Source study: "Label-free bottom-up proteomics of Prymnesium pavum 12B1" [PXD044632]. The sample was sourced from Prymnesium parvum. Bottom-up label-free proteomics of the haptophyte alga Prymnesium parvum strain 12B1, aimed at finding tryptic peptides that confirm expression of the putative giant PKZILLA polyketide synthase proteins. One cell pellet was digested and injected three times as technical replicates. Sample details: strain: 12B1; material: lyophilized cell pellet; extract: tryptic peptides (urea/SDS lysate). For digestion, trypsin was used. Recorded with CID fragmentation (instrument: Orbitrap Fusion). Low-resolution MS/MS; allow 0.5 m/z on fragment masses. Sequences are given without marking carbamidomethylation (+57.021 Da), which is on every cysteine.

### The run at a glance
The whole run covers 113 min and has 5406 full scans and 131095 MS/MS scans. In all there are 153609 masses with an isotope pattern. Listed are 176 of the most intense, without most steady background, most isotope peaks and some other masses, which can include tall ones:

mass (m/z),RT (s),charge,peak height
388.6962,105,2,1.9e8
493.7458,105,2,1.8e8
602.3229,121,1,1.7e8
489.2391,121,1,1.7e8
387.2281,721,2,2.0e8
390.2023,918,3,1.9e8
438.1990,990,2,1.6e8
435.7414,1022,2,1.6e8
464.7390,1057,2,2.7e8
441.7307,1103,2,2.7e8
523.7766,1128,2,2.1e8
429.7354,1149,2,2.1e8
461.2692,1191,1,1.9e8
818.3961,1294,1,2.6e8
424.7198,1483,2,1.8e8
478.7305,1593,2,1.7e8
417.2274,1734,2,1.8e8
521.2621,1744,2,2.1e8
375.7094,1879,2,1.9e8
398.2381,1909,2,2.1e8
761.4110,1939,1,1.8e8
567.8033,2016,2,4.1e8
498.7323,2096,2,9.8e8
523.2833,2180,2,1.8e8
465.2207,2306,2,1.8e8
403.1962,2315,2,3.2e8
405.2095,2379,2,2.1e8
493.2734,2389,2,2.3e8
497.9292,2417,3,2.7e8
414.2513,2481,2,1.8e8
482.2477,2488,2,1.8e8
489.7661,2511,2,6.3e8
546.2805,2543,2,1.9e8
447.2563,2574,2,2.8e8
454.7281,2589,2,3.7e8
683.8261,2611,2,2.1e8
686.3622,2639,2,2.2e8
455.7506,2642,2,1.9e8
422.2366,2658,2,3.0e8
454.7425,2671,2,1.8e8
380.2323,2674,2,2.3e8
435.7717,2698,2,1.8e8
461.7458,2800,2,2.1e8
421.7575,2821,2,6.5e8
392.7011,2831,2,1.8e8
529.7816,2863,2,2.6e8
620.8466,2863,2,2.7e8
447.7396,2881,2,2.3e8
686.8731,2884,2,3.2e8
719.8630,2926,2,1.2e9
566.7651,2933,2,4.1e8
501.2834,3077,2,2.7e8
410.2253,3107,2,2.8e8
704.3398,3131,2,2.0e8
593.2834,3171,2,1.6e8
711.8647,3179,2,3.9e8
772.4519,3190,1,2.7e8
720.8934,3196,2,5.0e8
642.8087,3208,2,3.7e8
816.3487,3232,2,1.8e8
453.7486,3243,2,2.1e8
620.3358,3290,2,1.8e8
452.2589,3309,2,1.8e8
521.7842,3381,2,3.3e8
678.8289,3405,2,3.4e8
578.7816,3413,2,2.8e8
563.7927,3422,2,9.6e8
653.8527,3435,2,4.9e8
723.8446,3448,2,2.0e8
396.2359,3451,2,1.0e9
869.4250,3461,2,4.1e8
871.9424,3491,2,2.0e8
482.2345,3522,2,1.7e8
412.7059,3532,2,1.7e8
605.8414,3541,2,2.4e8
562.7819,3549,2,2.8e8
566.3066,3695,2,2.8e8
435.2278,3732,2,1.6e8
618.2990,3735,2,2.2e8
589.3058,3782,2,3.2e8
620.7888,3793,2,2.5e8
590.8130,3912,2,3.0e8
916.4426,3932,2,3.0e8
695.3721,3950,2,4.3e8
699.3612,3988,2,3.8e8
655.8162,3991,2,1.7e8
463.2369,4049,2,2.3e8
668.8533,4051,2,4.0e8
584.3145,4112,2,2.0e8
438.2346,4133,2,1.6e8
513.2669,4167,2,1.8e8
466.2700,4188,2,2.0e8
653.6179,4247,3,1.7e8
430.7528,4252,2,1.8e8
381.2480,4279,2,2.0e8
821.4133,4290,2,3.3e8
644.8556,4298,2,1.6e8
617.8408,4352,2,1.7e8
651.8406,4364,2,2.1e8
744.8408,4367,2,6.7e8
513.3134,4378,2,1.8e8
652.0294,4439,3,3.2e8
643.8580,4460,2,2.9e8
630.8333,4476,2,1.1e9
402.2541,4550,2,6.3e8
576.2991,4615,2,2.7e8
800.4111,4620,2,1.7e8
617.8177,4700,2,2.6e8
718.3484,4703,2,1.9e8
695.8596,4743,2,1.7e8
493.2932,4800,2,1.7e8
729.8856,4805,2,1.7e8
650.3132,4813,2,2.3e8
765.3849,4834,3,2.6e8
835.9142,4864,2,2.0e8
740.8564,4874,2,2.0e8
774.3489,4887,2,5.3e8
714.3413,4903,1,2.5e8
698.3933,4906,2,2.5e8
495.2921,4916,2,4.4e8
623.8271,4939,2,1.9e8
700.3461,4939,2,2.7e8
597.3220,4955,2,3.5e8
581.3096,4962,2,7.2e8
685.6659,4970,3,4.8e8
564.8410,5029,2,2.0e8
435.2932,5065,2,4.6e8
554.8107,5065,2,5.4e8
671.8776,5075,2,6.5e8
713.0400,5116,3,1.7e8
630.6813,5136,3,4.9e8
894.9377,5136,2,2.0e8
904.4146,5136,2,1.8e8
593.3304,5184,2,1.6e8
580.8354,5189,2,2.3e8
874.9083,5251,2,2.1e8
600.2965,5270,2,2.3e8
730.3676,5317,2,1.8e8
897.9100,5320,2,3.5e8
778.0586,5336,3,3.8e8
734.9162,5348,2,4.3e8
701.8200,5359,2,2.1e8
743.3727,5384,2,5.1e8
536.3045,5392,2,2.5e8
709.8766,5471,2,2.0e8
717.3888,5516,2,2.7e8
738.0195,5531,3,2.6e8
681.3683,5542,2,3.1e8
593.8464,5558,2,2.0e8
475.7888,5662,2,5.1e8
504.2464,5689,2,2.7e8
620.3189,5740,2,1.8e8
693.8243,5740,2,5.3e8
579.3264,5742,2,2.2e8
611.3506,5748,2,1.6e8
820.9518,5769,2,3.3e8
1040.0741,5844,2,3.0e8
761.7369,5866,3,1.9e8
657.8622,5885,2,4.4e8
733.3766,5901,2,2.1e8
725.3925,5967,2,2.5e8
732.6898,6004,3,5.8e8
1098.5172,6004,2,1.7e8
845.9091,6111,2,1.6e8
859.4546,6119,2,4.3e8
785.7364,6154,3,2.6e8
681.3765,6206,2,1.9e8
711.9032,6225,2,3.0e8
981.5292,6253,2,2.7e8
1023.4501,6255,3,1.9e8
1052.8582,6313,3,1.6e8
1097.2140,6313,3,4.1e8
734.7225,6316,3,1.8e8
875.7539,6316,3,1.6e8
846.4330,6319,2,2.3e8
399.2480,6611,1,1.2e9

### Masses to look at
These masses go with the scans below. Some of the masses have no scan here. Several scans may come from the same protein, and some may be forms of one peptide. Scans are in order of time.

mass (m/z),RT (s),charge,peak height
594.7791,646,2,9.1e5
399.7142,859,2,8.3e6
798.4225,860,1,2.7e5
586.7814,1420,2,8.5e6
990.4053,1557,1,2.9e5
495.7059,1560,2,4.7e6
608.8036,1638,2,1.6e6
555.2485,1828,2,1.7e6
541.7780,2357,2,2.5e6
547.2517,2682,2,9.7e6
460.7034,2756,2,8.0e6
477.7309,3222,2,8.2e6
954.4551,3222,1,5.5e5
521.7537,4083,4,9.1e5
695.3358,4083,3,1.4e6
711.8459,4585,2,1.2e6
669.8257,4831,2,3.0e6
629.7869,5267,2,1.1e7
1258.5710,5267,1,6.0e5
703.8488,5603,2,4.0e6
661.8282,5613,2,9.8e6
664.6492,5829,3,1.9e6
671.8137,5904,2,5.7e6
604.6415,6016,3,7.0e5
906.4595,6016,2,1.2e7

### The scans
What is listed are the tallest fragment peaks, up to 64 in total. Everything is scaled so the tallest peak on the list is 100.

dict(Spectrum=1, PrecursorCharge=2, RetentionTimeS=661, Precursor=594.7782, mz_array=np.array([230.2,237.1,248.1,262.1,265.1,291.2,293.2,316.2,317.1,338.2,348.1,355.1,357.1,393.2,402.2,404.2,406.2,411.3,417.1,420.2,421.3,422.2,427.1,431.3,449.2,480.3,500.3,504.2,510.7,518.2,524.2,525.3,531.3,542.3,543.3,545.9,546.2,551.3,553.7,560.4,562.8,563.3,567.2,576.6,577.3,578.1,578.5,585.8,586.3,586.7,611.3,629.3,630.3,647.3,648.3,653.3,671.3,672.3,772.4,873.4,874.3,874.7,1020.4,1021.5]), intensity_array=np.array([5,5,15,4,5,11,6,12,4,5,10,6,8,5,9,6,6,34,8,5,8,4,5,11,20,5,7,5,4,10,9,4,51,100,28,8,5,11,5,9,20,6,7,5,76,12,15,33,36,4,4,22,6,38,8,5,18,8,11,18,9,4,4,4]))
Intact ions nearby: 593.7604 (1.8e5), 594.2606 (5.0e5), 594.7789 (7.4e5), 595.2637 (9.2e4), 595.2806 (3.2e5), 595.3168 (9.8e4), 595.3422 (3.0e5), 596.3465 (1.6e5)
Fragment assignments: 348.1: y3 +NSK, 542.3: y5 +PP, 671.3: y6 +E, 772.4: y7 +T, 873.4: y8 +T, 1020.4: y9 +M(+15.99), 510.7: y9²⁺, 546.2: y10²⁺ +A, 316.2: b3 +PAM(+15.99), 417.1: b4 +T, 518.2: b5 +T, 647.3: b6 +E, 524.2: y5-H2O, 653.3: y6-H2O, 500.3: b5-H2O, 629.3: b6-H2O, 585.8: parent-H2O²⁺, 543.3: y5 M+1, 630.3: b6-H2O M+1, 648.3: b6 M+1, 672.3: y6 M+1, 874.3: y8 M+1
Top candidate: PAM(+15.99)TTEPPNSK (99%)

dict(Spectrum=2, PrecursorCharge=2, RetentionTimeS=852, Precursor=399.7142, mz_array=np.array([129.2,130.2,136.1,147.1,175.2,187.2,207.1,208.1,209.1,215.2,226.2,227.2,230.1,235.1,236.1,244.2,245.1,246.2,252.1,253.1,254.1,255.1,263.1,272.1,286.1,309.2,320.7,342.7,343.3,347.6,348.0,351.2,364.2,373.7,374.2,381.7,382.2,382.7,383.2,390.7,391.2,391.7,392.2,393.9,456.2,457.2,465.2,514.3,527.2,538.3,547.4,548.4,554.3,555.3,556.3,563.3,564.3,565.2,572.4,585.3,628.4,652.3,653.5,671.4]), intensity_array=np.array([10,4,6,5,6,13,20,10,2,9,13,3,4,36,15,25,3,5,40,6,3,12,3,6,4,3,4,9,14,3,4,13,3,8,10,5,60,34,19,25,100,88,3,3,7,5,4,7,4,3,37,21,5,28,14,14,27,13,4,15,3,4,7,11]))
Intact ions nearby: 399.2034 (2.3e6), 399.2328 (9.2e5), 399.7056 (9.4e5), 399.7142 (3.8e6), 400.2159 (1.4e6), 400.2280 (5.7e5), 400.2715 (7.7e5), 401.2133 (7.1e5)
Fragment assignments: 147.1: y1 +K, 244.2: y2 +P, 343.3: y3 +V, 547.4: y5 +GF, 342.7: y6²⁺ +H, 252.1: b2 +NH, 309.2: b3 +G, 456.2: b4 +F, 555.3: b5 +V, 652.3: b6 +P, 129.2: y1-H2O, 226.2: y2-H2O, 235.1: b2-NH3, 538.3: b5-NH3, 391.2: parent-H2O²⁺, 556.3: b5 M+1
Top candidate: NHGFVPK (99%)

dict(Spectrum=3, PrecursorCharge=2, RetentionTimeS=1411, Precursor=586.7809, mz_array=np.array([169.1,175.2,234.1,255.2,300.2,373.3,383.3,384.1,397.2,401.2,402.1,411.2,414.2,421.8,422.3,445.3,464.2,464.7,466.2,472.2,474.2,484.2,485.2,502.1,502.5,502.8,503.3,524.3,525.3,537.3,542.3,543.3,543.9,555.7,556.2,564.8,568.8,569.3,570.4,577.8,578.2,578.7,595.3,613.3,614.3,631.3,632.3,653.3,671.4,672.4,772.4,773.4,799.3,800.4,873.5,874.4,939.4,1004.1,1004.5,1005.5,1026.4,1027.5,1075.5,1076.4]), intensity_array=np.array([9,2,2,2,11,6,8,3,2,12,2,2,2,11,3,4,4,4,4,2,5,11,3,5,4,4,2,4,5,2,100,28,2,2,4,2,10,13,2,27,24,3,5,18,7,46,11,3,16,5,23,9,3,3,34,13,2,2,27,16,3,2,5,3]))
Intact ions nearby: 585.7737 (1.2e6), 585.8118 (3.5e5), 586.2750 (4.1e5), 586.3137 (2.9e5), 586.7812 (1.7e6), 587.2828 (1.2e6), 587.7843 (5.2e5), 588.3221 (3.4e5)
Compared with scan 1, this peptide measures about 15.99 Da lighter. Recurring here: scan 1's y5, y6, y7 and y8. Shifted by that mass: that scan's b3 to 300.2, b4 to 401.2, b5 to 502.1, b6 to 631.3, y9 to 1004.5.
Fragment assignments: 234.1: y2 +SK, 445.3: y4 +PN, 542.3: y5 +P, 671.4: y6 +E, 772.4: y7 +T, 873.5: y8 +T, 1004.5: y9 +M, 502.8: y9²⁺, 1075.5: y10 +A, 169.1: b2 +PA, 300.2: b3 +M, 401.2: b4 +T, 502.1: b5 +T, 631.3: b6 +E, 939.4: b9 +PPN, 1026.4: b10 +S, 524.3: y5-H2O, 525.3: y5-NH3, 653.3: y6-H2O, 383.3: b4-H2O, 484.2: b5-H2O, 613.3: b6-H2O, 373.3: a4, 577.8: parent-H2O²⁺, 402.1: b4 M+1, 485.2: b5-H2O M+1, 543.3: y5 M+1, 614.3: b6-H2O M+1, 632.3: b6 M+1, 672.4: y6 M+1, 773.4: y7 M+1, 874.4: y8 M+1, 1005.5: y9 M+1, 1027.5: b10 M+1, 1076.4: y10 M+1
Top candidate: PAMTTEPPNSK (99%)

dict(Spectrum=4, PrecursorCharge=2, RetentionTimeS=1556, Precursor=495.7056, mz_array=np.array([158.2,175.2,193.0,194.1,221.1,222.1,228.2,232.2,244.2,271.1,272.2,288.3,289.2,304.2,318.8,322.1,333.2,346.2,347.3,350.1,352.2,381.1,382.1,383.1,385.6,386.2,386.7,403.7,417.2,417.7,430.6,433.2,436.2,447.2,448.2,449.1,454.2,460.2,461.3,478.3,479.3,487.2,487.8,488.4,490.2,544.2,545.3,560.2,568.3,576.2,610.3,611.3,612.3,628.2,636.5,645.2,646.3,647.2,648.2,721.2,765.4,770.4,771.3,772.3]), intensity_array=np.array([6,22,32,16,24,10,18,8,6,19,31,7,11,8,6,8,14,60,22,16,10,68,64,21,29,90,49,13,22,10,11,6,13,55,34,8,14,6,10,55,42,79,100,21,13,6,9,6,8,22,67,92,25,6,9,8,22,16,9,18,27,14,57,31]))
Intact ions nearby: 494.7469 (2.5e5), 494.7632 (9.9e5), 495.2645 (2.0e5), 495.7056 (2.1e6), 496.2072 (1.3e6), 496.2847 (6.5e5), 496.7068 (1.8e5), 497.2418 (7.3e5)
Fragment assignments: 175.2: y1 +R, 232.2: y2 +G, 289.2: y3 +G, 346.2: y4 +G, 447.2: y5 +T, 610.3: y6 +Y, 770.4: y7 +C, 385.6: y7²⁺, 221.1: b2 +GY, 381.1: b3 +C, 544.2: b4 +Y, 645.2: b5 +T, 158.2: y1-NH3, 271.1: y3-H2O, 628.2: b5-NH3, 193.0: a2
Top candidate: GYCYTGGGR (99%)

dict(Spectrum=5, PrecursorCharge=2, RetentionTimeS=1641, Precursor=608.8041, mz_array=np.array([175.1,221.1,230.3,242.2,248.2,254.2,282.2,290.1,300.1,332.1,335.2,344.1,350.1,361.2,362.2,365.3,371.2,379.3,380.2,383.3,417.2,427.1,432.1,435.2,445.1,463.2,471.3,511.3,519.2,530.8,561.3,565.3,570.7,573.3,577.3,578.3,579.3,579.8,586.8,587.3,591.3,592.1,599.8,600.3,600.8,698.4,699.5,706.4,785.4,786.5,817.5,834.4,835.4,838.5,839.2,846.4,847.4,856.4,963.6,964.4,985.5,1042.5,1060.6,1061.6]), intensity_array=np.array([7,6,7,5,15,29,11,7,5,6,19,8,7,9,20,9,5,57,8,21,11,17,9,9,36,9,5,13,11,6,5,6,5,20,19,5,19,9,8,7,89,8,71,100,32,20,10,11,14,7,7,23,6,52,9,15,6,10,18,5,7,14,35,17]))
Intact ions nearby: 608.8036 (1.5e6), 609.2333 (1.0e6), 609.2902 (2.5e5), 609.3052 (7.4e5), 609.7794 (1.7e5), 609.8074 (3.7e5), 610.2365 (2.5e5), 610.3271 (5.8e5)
Fragment assignments: 175.1: y1 +R, 379.3: y3 +FG, 706.4: y6 +PTE, 834.4: y7 +Q, 963.6: y8 +E, 1060.6: y9 +P, 530.8: y9²⁺, 254.2: b2 +RP, 383.3: b3 +E, 511.3: b4 +Q, 838.5: b7 +PTE, 985.5: b8 +F, 1042.5: b9 +G, 361.2: y3-H2O, 362.2: y3-NH3, 817.5: y7-NH3, 365.3: b3-H2O, 599.8: parent-H2O²⁺, 380.2: y3 M+1, 835.4: y7 M+1, 964.4: y8 M+1, 1061.6: y9 M+1
Top candidate: RPEQPTEFGR (99%)

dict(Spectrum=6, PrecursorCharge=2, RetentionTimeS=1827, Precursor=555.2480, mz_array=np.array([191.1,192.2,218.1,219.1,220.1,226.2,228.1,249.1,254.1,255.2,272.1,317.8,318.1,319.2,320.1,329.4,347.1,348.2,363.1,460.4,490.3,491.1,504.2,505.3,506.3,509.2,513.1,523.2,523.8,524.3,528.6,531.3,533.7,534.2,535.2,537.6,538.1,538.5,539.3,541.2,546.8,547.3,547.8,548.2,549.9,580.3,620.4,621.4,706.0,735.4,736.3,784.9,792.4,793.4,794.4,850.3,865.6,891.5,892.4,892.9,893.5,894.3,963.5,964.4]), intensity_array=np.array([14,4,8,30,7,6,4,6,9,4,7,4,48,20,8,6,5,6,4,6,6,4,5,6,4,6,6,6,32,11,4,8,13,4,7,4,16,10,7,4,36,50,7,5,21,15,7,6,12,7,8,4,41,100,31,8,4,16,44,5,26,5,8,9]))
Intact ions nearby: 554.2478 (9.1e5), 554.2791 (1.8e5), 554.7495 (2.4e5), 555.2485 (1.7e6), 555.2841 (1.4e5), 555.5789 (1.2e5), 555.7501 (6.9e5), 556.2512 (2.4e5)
Fragment assignments: 218.1: y2 +AK, 460.4: y4 +IE, 620.4: y5 +C, 792.4: y7 +GD, 891.5: y8 +V, 219.1: b2 +M(+15.99)A, 318.1: b3 +V, 490.3: b5 +GD, 892.4: b8 +CIE, 963.5: b9 +A, 191.1: a2
Top candidate: M(+15.99)AVGDCIEAK (99%)

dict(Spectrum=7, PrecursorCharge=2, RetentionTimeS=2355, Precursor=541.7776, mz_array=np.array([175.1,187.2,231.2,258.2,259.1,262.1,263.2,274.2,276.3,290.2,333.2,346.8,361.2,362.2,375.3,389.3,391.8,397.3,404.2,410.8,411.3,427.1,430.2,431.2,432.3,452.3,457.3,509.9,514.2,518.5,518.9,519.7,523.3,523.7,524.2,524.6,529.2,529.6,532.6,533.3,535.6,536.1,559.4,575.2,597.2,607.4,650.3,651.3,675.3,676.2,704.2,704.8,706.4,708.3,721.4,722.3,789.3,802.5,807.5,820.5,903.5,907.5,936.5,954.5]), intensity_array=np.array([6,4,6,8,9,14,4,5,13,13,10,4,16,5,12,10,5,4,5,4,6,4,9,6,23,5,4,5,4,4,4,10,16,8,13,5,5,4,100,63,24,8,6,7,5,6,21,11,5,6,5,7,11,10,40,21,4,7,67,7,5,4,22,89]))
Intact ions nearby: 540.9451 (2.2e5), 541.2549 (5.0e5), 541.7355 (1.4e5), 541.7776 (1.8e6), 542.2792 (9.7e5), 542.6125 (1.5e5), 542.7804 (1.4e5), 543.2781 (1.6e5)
Fragment assignments: 375.3: y3 +VEK, 706.4: y6 +MAE, 807.5: y7 +T, 954.5: y8 +F, 290.2: b5²⁺, 708.3: b6 +E, 936.5: b8 +VE, 258.2: b2-H2O or y2-H2O, 259.1: b2-NH3 or y2-NH3, 276.3: b2 or y2, 532.6: parent-H2O²⁺
Top candidate: KFTMAEVEK (99%)

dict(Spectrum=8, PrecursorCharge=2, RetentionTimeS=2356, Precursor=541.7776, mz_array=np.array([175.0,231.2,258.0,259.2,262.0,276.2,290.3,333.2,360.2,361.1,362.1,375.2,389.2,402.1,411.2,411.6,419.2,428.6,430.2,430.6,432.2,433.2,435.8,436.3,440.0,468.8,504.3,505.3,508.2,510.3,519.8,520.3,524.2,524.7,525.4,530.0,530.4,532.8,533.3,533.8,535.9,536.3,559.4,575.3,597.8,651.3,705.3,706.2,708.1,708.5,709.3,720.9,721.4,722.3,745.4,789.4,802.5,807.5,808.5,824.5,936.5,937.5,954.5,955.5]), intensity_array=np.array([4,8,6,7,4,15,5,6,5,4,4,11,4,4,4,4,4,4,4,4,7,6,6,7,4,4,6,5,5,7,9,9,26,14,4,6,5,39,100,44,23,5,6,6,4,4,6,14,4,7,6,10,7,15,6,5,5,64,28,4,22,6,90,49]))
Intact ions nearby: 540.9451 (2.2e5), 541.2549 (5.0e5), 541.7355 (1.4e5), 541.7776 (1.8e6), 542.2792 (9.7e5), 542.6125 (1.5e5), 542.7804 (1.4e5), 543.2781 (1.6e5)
The same precursor as scan 7 and at about the same time. Recurring here: scan 7's b6, b8, y3, y6 and y8.
Fragment assignments: 375.2: y3 +VEK, 504.3: y4 +E, 575.3: y5 +A, 706.2: y6 +M, 954.5: y8 +FT, 508.2: b4, 708.5: b6 +AE, 936.5: b8 +VE, 360.2: b3-NH3, 276.2: y2 or b2, 807.5: y7 or b7, 532.8: parent-H2O²⁺, 955.5: y8 M+1
Top candidate: KFTMAEVEK (99%)

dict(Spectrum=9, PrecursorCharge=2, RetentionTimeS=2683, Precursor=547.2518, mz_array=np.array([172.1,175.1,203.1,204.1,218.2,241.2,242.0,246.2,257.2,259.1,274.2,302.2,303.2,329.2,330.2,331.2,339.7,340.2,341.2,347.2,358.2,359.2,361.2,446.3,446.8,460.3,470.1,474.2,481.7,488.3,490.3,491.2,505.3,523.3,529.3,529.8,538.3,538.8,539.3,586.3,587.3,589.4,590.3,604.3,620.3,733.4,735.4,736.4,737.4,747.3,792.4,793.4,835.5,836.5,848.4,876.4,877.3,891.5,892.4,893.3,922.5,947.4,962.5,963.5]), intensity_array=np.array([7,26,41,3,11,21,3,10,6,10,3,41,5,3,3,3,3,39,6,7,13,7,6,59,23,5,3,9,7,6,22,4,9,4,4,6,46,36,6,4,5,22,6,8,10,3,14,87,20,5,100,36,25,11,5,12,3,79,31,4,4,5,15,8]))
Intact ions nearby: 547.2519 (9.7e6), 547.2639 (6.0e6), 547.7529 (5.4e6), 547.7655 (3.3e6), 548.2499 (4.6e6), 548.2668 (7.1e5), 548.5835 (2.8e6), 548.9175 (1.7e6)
Relative to scan 6, this peptide measures about 15.99 Da lighter. The peaks in common include scan 6's y2, y4, y5, y7 and y8. Shifted by that mass: scan 6's b2 to 203.1, b3 to 302.2, b5 to 474.2, b8 to 876.4, b9 to 947.4.
Fragment assignments: 218.2: y2 +AK, 347.2: y3 +E, 460.3: y4 +I, 620.3: y5 +C, 735.4: y6 +D, 792.4: y7 +G, 891.5: y8 +V, 446.3: y8²⁺, 962.5: y9 +A, 203.1: b2 +MA, 302.2: b3 +V, 474.2: b5 +GD, 747.3: b7 +CI, 876.4: b8 +E, 947.4: b9 +A, 329.2: y3-H2O, 175.1: a2, 274.2: a3, 848.4: a8, 538.3: parent-H2O²⁺, 793.4: y7 M+1, 877.3: b8 M+1, 892.4: y8 M+1, 963.5: y9 M+1
Top candidate: MAVGDCIEAK (99%)

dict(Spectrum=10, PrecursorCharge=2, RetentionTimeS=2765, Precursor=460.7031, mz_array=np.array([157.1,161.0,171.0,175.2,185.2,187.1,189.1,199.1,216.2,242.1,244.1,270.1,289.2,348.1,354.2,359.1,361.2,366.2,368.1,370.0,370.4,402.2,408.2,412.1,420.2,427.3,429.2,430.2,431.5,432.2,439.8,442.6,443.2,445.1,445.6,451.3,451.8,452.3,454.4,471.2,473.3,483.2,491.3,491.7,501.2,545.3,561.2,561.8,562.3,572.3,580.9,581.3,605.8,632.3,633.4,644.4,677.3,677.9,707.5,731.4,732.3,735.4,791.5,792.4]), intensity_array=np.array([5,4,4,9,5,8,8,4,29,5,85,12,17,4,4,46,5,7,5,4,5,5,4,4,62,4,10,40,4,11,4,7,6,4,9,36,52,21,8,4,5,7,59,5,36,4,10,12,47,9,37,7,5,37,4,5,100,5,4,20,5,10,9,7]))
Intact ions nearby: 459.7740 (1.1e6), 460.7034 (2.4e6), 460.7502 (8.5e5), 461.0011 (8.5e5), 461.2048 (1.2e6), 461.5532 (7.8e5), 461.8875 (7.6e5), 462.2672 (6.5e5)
Fragment assignments: 175.2: y1 +R, 289.2: y2 +N, 420.2: y3 +M, 491.3: y4 +A, 562.3: y5 +A, 677.3: y6 +D, 432.2: y7²⁺ +W, 244.1: b2 +GW, 359.1: b3 +D, 430.2: b4 +A, 501.2: b5 +A, 632.3: b6 +M, 157.1: y1-H2O, 545.3: y5-NH3, 412.1: b4-H2O, 483.2: b5-H2O, 216.2: a2, 451.8: parent-H2O²⁺, 633.4: b6 M+1
Top candidate: GWDAAMNR (99%)

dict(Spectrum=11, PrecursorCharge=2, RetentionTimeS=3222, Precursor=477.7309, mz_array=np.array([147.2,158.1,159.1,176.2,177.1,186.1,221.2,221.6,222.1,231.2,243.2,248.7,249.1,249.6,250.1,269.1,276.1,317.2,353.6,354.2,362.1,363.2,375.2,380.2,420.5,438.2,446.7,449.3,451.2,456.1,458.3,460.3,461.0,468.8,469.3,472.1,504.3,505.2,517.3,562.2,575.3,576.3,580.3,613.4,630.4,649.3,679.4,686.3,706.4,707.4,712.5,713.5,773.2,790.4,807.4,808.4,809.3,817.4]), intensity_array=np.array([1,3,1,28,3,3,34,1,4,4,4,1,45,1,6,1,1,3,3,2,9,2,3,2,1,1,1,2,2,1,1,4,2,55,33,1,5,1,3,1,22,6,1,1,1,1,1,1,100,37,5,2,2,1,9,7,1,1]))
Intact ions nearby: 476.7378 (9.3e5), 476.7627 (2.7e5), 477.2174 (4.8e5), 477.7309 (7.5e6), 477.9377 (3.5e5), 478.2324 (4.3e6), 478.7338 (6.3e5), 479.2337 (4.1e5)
Compared with scan 7, this peptide measures about 128.09 Da lighter. The peaks in common include that scan's y3, y6 and y7. Moved by the same mass: that scan's b8 to 808.4 (b7 here).
Fragment assignments: 375.2: y3 +VEK, 504.3: y4 +E, 575.3: y5 +A, 706.4: y6 +M, 353.6: y6²⁺, 807.4: y7 +T, 249.1: b2 +FT, 451.2: b4 +MA, 808.4: b7 +EVE, 231.2: b2-H2O, 362.1: b3-H2O, 221.2: a2, 468.8: parent-H2O²⁺, 505.2: y4 M+1, 576.3: y5 M+1, 707.4: y6 M+1, 809.3: b7 M+1
Top candidate: FTMAEVEK (99%)

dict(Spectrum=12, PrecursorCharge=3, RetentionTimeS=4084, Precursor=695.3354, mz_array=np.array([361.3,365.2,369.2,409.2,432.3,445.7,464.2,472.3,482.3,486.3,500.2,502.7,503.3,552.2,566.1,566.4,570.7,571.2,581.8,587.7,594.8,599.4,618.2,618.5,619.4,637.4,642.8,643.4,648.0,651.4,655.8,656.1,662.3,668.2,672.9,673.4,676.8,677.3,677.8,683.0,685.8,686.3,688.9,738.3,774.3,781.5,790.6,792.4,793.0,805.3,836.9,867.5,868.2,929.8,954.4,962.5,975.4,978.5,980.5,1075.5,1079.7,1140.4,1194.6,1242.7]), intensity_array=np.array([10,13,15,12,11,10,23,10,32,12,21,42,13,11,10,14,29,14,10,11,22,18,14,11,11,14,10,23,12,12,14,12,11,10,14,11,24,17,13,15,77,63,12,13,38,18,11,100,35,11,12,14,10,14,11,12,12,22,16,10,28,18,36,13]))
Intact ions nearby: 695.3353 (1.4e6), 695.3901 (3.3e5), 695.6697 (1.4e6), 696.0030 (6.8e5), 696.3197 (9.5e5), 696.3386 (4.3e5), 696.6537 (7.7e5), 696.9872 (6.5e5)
Fragment assignments: 618.2: y5, 774.3: y7 +GV, 1194.6: y10 +CFL, 836.9: y15²⁺, 929.8: y17²⁺ +AD, 978.5: y18²⁺ +P, 445.7: b9²⁺, 599.4: b11²⁺ +CF, 655.8: b12²⁺ +L
Top candidate: KPADGANHVCFLGVENMPK (90%)

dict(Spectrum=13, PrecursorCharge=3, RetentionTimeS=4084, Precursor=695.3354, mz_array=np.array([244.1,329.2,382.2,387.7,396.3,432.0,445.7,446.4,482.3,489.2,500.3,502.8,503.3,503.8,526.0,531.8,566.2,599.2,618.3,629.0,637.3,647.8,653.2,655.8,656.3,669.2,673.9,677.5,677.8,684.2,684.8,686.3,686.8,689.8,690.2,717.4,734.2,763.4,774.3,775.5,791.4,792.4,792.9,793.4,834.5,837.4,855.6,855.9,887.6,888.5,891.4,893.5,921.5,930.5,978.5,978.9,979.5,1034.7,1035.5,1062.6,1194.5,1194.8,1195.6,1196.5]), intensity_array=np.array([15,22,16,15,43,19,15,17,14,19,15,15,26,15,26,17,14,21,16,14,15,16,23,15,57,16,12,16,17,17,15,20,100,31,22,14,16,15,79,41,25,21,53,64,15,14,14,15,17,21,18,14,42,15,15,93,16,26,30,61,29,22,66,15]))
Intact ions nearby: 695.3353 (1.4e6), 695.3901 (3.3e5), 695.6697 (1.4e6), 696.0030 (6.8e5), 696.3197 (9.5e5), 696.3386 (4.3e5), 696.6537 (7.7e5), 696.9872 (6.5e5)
The same precursor as scan 12 and at about the same time. Recurring here: scan 12's b9²⁺, b11²⁺, b12²⁺, y5, y7, y10, y15²⁺ and y18²⁺.
Fragment assignments: 244.1: y2 +PK, 489.2: y4 +NM, 618.3: y5 +E, 717.4: y6 +V, 774.3: y7 +G, 1034.7: y9 +FL, 1194.5: y10 +C, 837.4: y15²⁺, 978.9: y18²⁺ +PAD, 791.4: b8, 396.3: b8²⁺, 445.7: b9²⁺ +V, 526.0: b10²⁺ +C, 599.2: b11²⁺ +F, 655.8: b12²⁺ +L, 684.2: b13²⁺ +G, 734.2: b14²⁺ +V, 855.6: b16²⁺ +EN, 763.4: a8, 775.5: y7 M+1
Top candidate: KPADGANHVCFLGVENMPK (99%)

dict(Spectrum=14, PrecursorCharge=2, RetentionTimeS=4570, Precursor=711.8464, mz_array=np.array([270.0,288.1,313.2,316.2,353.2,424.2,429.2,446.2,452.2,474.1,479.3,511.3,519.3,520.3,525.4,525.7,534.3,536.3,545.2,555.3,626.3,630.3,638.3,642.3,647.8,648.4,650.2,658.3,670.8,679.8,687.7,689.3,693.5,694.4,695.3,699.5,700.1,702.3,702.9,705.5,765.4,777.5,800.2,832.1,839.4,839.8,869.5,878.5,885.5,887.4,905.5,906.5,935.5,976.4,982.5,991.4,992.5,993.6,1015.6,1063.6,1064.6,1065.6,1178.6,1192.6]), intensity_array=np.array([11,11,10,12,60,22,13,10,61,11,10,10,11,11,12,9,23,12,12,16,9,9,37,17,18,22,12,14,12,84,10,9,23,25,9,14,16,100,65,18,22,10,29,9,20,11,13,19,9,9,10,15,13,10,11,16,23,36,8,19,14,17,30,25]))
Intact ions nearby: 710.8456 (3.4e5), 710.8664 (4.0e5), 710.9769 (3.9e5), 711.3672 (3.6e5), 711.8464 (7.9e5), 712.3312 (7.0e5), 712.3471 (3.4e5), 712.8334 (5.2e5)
Fragment assignments: 536.3: y4, 765.4: y6 +TQ, 878.5: y7 +L, 1063.6: y10 +GGA, 1178.6: y11 +D, 638.3: y12²⁺ +P, 474.1: b5, 545.2: b6 +A, 658.3: b7 +L, 887.4: b9 +TQ, 519.3: y4-NH3, 869.5: b9-H2O, 982.5: b10-H2O, 446.2: a5, 702.9: parent-H2O²⁺, 1064.6: y10 M+1
Top candidate: FPDGGALTQIM(+15.99)EK (99%)

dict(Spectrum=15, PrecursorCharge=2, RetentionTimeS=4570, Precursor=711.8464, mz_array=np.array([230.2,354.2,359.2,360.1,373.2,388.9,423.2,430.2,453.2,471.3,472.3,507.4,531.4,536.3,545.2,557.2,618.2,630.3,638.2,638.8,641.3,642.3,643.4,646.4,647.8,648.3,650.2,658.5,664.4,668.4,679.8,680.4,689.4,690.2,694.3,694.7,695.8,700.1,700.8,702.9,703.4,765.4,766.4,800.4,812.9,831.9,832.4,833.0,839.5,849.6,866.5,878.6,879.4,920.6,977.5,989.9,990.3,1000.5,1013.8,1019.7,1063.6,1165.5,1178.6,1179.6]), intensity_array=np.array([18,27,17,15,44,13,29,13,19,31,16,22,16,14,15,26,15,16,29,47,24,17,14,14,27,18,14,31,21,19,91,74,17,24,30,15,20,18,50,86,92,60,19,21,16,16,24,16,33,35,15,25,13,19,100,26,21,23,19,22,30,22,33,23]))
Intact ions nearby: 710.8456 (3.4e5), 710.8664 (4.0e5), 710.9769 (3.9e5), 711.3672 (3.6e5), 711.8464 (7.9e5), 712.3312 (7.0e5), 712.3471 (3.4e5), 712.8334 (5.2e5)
The same precursor as scan 14 and at about the same time. Recurring here: scan 14's b6, b7, y4, y6, y7, y10 and y11.
Fragment assignments: 423.2: y3 +M(+15.99)EK, 536.3: y4 +I, 664.4: y5 +Q, 765.4: y6 +T, 878.6: y7 +L, 1063.6: y10 +GGA, 1178.6: y11 +D, 545.2: b6, 658.5: b7 +L, 1000.5: b10 +TQI, 646.4: y5-H2O, 702.9: parent-H2O²⁺, 766.4: y6 M+1, 879.4: y7 M+1, 1179.6: y11 M+1
Top candidate: FPDGGALTQIM(+15.99)EK (99%)

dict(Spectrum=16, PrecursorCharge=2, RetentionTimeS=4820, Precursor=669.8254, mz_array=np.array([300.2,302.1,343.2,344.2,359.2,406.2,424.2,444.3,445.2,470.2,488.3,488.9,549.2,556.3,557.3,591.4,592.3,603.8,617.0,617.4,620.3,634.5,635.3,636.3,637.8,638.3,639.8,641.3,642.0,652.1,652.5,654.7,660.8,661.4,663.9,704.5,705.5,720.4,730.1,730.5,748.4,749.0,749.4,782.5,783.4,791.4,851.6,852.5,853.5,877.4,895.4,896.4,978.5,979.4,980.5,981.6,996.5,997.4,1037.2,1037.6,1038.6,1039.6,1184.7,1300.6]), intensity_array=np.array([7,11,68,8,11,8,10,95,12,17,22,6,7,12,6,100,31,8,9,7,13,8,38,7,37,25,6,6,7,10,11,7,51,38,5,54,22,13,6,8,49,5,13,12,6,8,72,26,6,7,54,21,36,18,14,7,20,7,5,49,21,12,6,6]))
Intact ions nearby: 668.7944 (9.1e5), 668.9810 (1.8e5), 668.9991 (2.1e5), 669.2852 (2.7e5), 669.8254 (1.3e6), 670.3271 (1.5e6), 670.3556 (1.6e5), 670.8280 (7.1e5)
Fragment assignments: 343.2: y3 +PAR, 444.3: y4 +T, 591.4: y5 +F, 704.5: y6 +I, 851.6: y7 +F, 1037.6: y9 +GE, 1184.7: y10 +M(+15.99), 641.3: y11²⁺ +P, 302.1: b3 +GPM(+15.99), 359.2: b4 +G, 488.3: b5 +E, 635.3: b6 +F, 748.4: b7 +I, 895.4: b8 +F, 996.5: b9 +T, 470.2: b5-H2O, 617.4: b6-H2O, 877.4: b8-H2O, 978.5: b9-H2O, 720.4: a7, 660.8: parent-H2O²⁺, 445.2: y4 M+1, 592.3: y5 M+1, 636.3: b6 M+1, 705.5: y6 M+1, 852.5: y7 M+1, 896.4: b8 M+1, 979.4: b9-H2O M+1, 997.4: b9 M+1, 1038.6: y9 M+1
Top candidate: GPM(+15.99)GEFIFTPAR (99%)

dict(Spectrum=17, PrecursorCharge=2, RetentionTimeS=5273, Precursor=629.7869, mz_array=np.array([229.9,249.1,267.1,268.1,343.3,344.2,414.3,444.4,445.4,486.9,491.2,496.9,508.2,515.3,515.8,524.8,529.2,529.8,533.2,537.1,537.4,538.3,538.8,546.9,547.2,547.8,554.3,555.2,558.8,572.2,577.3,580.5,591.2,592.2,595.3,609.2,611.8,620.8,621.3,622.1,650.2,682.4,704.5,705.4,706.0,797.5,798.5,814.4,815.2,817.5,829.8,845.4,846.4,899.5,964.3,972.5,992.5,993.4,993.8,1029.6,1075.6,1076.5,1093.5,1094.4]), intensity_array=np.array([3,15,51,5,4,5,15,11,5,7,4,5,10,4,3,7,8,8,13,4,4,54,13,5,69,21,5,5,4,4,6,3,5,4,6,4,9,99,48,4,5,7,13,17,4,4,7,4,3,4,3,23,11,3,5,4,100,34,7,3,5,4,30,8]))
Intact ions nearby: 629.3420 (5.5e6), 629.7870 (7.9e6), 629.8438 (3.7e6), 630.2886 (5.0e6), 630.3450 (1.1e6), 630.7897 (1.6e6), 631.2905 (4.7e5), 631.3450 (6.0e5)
Fragment assignments: 267.1: y2 +TF, 414.3: y3 +F, 508.2: b5, 595.3: b6 +S, 682.4: b7 +S, 845.4: b8 +Y, 992.5: b9 +F, 1093.5: b10 +T, 547.2: b10²⁺, 249.1: y2-H2O, 1075.6: b10-H2O, 620.8: parent-H2O²⁺, 846.4: b8 M+1, 993.4: b9 M+1, 1094.4: b10 M+1
Top candidate: IGHAESSYFTF (99%)

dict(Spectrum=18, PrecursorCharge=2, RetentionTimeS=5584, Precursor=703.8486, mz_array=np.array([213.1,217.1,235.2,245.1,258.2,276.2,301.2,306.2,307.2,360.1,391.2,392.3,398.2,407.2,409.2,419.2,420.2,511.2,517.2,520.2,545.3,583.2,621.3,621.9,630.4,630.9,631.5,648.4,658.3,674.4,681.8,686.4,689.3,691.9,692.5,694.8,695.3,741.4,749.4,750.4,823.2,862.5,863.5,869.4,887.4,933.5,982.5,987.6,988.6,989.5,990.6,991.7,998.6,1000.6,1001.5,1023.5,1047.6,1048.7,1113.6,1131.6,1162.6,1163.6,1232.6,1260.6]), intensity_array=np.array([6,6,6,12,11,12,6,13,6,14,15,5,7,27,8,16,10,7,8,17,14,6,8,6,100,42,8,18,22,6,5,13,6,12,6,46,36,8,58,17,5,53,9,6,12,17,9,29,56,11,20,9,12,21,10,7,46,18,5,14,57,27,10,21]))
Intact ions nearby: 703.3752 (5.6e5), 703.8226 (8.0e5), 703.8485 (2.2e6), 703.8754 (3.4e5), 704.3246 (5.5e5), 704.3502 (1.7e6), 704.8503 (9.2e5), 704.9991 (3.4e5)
Against scan 14, the neutral mass is about 16.00 Da lighter. Recurring here: that scan's b6, b7 and b9. Moved by the same mass: scan 14's y4 to 520.2, y6 to 749.4, y7 to 862.5, y10 to 1047.6, y11 to 1162.6.
Fragment assignments: 276.2: y2 +EK, 407.2: y3 +M, 520.2: y4 +I, 648.4: y5 +Q, 749.4: y6 +T, 862.5: y7 +L, 933.5: y8 +A, 990.6: y9 +G, 1047.6: y10 +G, 1162.6: y11 +D, 245.1: b2 +FP, 360.1: b3 +D, 545.3: b6 +GGA, 658.3: b7 +L, 887.4: b9 +TQ, 1000.6: b10 +I, 1131.6: b11 +M, 1260.6: b12 +E, 258.2: y2-H2O, 621.3: y12-H2O²⁺, 741.4: b8-H2O, 869.4: b9-H2O, 982.5: b10-H2O, 1113.6: b11-H2O, 217.1: a2, 517.2: a6, 1232.6: a12, 630.4: y12²⁺ or y5-H2O, 694.8: parent-H2O²⁺, 750.4: y6 M+1, 863.5: y7 M+1, 991.7: y9 M+1, 1001.5: b10 M+1, 1048.7: y10 M+1, 1163.6: y11 M+1
Top candidate: FPDGGALTQIMEK (99%)

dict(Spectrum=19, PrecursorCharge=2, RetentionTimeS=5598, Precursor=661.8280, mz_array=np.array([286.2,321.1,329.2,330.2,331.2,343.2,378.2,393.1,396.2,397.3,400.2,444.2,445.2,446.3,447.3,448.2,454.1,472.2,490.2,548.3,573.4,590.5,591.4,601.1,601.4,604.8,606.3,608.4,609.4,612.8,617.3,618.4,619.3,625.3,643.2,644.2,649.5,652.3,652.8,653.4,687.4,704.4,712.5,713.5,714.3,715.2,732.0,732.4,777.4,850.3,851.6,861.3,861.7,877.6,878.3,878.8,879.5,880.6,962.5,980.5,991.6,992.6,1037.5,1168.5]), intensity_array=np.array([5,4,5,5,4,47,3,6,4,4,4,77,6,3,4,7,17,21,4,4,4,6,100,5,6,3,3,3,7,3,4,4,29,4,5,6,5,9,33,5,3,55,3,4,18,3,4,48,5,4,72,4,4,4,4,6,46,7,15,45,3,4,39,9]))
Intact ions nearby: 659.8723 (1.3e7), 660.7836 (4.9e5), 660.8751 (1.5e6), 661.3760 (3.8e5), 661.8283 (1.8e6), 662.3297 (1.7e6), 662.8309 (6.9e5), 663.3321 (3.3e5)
Against scan 16, the neutral mass is about 15.99 Da lighter. Recurring here: that scan's y3, y4, y5, y6, y7 and y9. Shifted by that mass: scan 16's b3 to 286.2, b5 to 472.2, b6 to 619.3, b7 to 732.4, b8 to 879.5.
Fragment assignments: 343.2: y3 +PAR, 444.2: y4 +T, 591.4: y5 +F, 704.4: y6 +I, 851.6: y7 +F, 980.5: y8 +E, 1037.5: y9 +G, 1168.5: y10 +M, 286.2: b3 +GPM, 472.2: b5 +GE, 619.3: b6 +F, 732.4: b7 +I, 879.5: b8 +F, 454.1: b5-H2O, 714.3: b7-H2O, 962.5: b9-H2O, 652.8: parent-H2O²⁺, 445.2: y4 M+1, 715.2: b7-H2O M+1, 880.6: b8 M+1
Top candidate: GPMGEFIFTPAR (99%)

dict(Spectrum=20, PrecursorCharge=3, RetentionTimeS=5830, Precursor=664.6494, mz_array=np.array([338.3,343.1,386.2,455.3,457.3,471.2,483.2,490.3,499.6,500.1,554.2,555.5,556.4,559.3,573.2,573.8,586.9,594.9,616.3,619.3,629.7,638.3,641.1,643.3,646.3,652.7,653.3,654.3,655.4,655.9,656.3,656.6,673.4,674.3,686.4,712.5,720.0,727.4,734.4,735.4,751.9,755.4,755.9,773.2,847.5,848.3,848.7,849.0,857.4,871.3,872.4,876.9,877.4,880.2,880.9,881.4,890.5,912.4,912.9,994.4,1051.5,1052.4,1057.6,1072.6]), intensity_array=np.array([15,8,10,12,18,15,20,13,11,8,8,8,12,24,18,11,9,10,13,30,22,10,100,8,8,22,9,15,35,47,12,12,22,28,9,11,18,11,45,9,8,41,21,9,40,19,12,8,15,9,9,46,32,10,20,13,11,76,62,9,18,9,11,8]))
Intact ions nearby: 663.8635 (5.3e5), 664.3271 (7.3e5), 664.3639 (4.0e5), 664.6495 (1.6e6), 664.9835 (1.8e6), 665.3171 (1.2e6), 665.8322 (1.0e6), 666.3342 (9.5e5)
Fragment assignments: 490.3: y4, 619.3: y5 +E, 734.4: y6 +D, 847.5: y7 +I, 994.4: y8 +F, 1051.5: y9 +G, 594.9: y10²⁺ +H, 638.3: y11²⁺ +S, 720.0: y12²⁺ +Y, 755.4: y13²⁺ +A, 876.9: y15²⁺ +GW, 912.4: y16²⁺ +A, 641.1: y17³⁺ +P, 483.2: b5, 471.2: b9²⁺, 499.6: b10²⁺ +G, 573.2: b11²⁺ +F, 751.9: b14²⁺ +IDE, 455.3: a5, 735.4: y6 M+1, 1052.4: y9 M+1
Top candidate: APAGWAYSHGFIDEAMLR (99%)

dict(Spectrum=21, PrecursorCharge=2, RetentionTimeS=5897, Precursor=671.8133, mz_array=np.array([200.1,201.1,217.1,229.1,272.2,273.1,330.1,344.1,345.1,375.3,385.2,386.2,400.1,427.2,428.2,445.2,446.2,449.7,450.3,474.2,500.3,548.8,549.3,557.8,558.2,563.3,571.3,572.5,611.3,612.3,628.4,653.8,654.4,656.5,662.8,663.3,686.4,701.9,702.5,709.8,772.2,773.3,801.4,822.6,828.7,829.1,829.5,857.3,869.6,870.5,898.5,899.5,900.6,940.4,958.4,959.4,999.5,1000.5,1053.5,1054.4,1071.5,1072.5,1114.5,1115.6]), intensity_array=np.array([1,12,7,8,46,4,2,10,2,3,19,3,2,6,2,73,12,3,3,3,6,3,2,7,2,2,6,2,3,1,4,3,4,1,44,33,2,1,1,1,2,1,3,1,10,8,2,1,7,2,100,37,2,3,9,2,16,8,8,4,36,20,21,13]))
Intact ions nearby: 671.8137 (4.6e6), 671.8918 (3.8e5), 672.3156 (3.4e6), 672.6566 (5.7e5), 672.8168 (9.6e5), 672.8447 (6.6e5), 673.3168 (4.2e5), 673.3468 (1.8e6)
Fragment assignments: 272.2: y2 +PR, 385.2: y3 +I, 571.3: y4 +W, 801.4: y6 +DD, 898.5: y7 +P, 449.7: y7²⁺, 999.5: y8 +T, 500.3: y8²⁺, 1114.5: y9 +D, 557.8: y9²⁺, 229.1: b2 +DL, 344.1: b3 +D, 445.2: b4 +T, 772.2: b7 +PDD, 958.4: b8 +W, 1071.5: b9 +I, 548.8: y9-H2O²⁺, 427.2: b4-H2O, 940.4: b8-H2O, 1053.5: b9-H2O, 201.1: a2, 662.8: parent-H2O²⁺, 386.2: y3 M+1, 446.2: b4 M+1, 572.5: y4 M+1, 773.3: b7 M+1, 899.5: y7 M+1, 959.4: b8 M+1, 1000.5: y8 M+1, 1054.4: b9-H2O M+1, 1072.5: b9 M+1, 1115.6: y9 M+1
Top candidate: DLDTPDDWIPR (99%)

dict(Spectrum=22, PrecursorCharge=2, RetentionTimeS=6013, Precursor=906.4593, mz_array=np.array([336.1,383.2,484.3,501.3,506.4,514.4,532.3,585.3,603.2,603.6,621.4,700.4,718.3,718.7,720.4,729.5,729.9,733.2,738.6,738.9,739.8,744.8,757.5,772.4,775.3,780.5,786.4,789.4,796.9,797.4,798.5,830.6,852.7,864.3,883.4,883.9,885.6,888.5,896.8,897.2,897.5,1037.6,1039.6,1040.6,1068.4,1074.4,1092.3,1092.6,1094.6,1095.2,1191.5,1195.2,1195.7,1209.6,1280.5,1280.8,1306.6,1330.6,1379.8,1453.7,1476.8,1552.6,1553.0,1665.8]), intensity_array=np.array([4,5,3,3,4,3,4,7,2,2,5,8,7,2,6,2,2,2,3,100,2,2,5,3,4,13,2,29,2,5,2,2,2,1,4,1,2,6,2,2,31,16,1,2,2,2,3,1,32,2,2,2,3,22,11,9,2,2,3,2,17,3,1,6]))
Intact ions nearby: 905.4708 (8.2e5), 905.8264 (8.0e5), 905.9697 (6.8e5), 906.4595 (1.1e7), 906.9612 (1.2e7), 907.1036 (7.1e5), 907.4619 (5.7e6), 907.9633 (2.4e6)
Fragment assignments: 506.4: y4, 621.4: y5 +D, 720.4: y6 +V, 883.4: y7 +Y, 1037.6: y9 +PG, 1094.6: y10 +G, 1209.6: y11 +D, 1280.5: y12 +A, 1379.8: y13 +V, 1476.8: y14 +P, 738.9: y14²⁺, 789.4: y15²⁺ +T, 336.1: b3 +AYT, 532.3: b5 +PV, 603.2: b6 +A, 718.3: b7 +D, 775.3: b8 +G, 1191.5: b12, 1306.6: b13 +D, 1453.7: b14 +F, 1552.6: b15 +V, 1665.8: b16 +I, 780.5: y15-H2O²⁺, 585.3: b6-H2O, 700.4: b7-H2O, 757.5: b8-H2O, 1074.4: b11-H2O, 897.5: parent-H2O²⁺
Top candidate: AYTPVADGPGYVDFVIK (99%)

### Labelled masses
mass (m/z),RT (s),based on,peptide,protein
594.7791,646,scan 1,PAM(+15.99)TTEPPNSK,Nitrate reductase (A0AB34JHZ0)
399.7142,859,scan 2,NHGFVPK,Nitrate reductase (A0AB34JHZ0)
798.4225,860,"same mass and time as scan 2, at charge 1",NHGFVPK,Nitrate reductase (A0AB34JHZ0)
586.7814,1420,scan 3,PAMTTEPPNSK,Nitrate reductase (A0AB34JHZ0)
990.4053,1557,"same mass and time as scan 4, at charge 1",GYCYTGGGR,Nitrate reductase (A0AB34JHZ0)
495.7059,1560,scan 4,GYCYTGGGR,Nitrate reductase (A0AB34JHZ0)
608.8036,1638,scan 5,RPEQPTEFGR,Nitrate reductase (A0AB34JHZ0)
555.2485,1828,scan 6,M(+15.99)AVGDCIEAK,Nitrate reductase (A0AB34JHZ0)
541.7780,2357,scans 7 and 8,KFTMAEVEK,Nitrate reductase (A0AB34JHZ0)
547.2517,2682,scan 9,MAVGDCIEAK,Nitrate reductase (A0AB34JHZ0)
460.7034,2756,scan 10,GWDAAMNR,Nitrate reductase (A0AB34JHZ0)
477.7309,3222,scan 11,FTMAEVEK,Nitrate reductase (A0AB34JHZ0)
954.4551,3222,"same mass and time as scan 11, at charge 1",FTMAEVEK,Nitrate reductase (A0AB34JHZ0)
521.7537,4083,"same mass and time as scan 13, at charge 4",KPADGANHVCFLGVENMPK,Nitrate reductase (A0AB34JHZ0)
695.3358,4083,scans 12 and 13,KPADGANHVCFLGVENMPK,Nitrate reductase (A0AB34JHZ0)
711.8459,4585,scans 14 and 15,FPDGGALTQIM(+15.99)EK,Nitrate reductase (A0AB34JHZ0)
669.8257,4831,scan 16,GPM(+15.99)GEFIFTPAR,Nitrate reductase (A0AB34JHZ0)
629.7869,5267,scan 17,IGHAESSYFTF,Nitrate reductase (A0AB34JHZ0)
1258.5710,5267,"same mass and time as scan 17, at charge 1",IGHAESSYFTF,Nitrate reductase (A0AB34JHZ0)
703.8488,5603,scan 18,FPDGGALTQIMEK,Nitrate reductase (A0AB34JHZ0)
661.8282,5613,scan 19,GPMGEFIFTPAR,Nitrate reductase (A0AB34JHZ0)
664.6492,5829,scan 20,APAGWAYSHGFIDEAMLR,Nitrate reductase (A0AB34JHZ0)
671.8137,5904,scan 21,DLDTPDDWIPR,Nitrate reductase (A0AB34JHZ0)
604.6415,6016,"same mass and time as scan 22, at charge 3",AYTPVADGPGYVDFVIK,Nitrate reductase (A0AB34JHZ0)
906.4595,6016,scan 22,AYTPVADGPGYVDFVIK,Nitrate reductase (A0AB34JHZ0)

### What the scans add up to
- Scans 1, 2, 3, 4, 5, 6, 7, 8, 9, 10, 11, 12, 13, 14, 15, 16, 17, 18, 19, 20, 21 and 22: 15 peptides of Nitrate reductase (AB1Y20_022761, A0AB34JHZ0). These scans cover residues 37-47, 57-67, 105-111, 195-213, 342-350, 372-381, 409-416, 497-505, 646-662, 672-706, 789-806 and 838-848 of its 848 residues.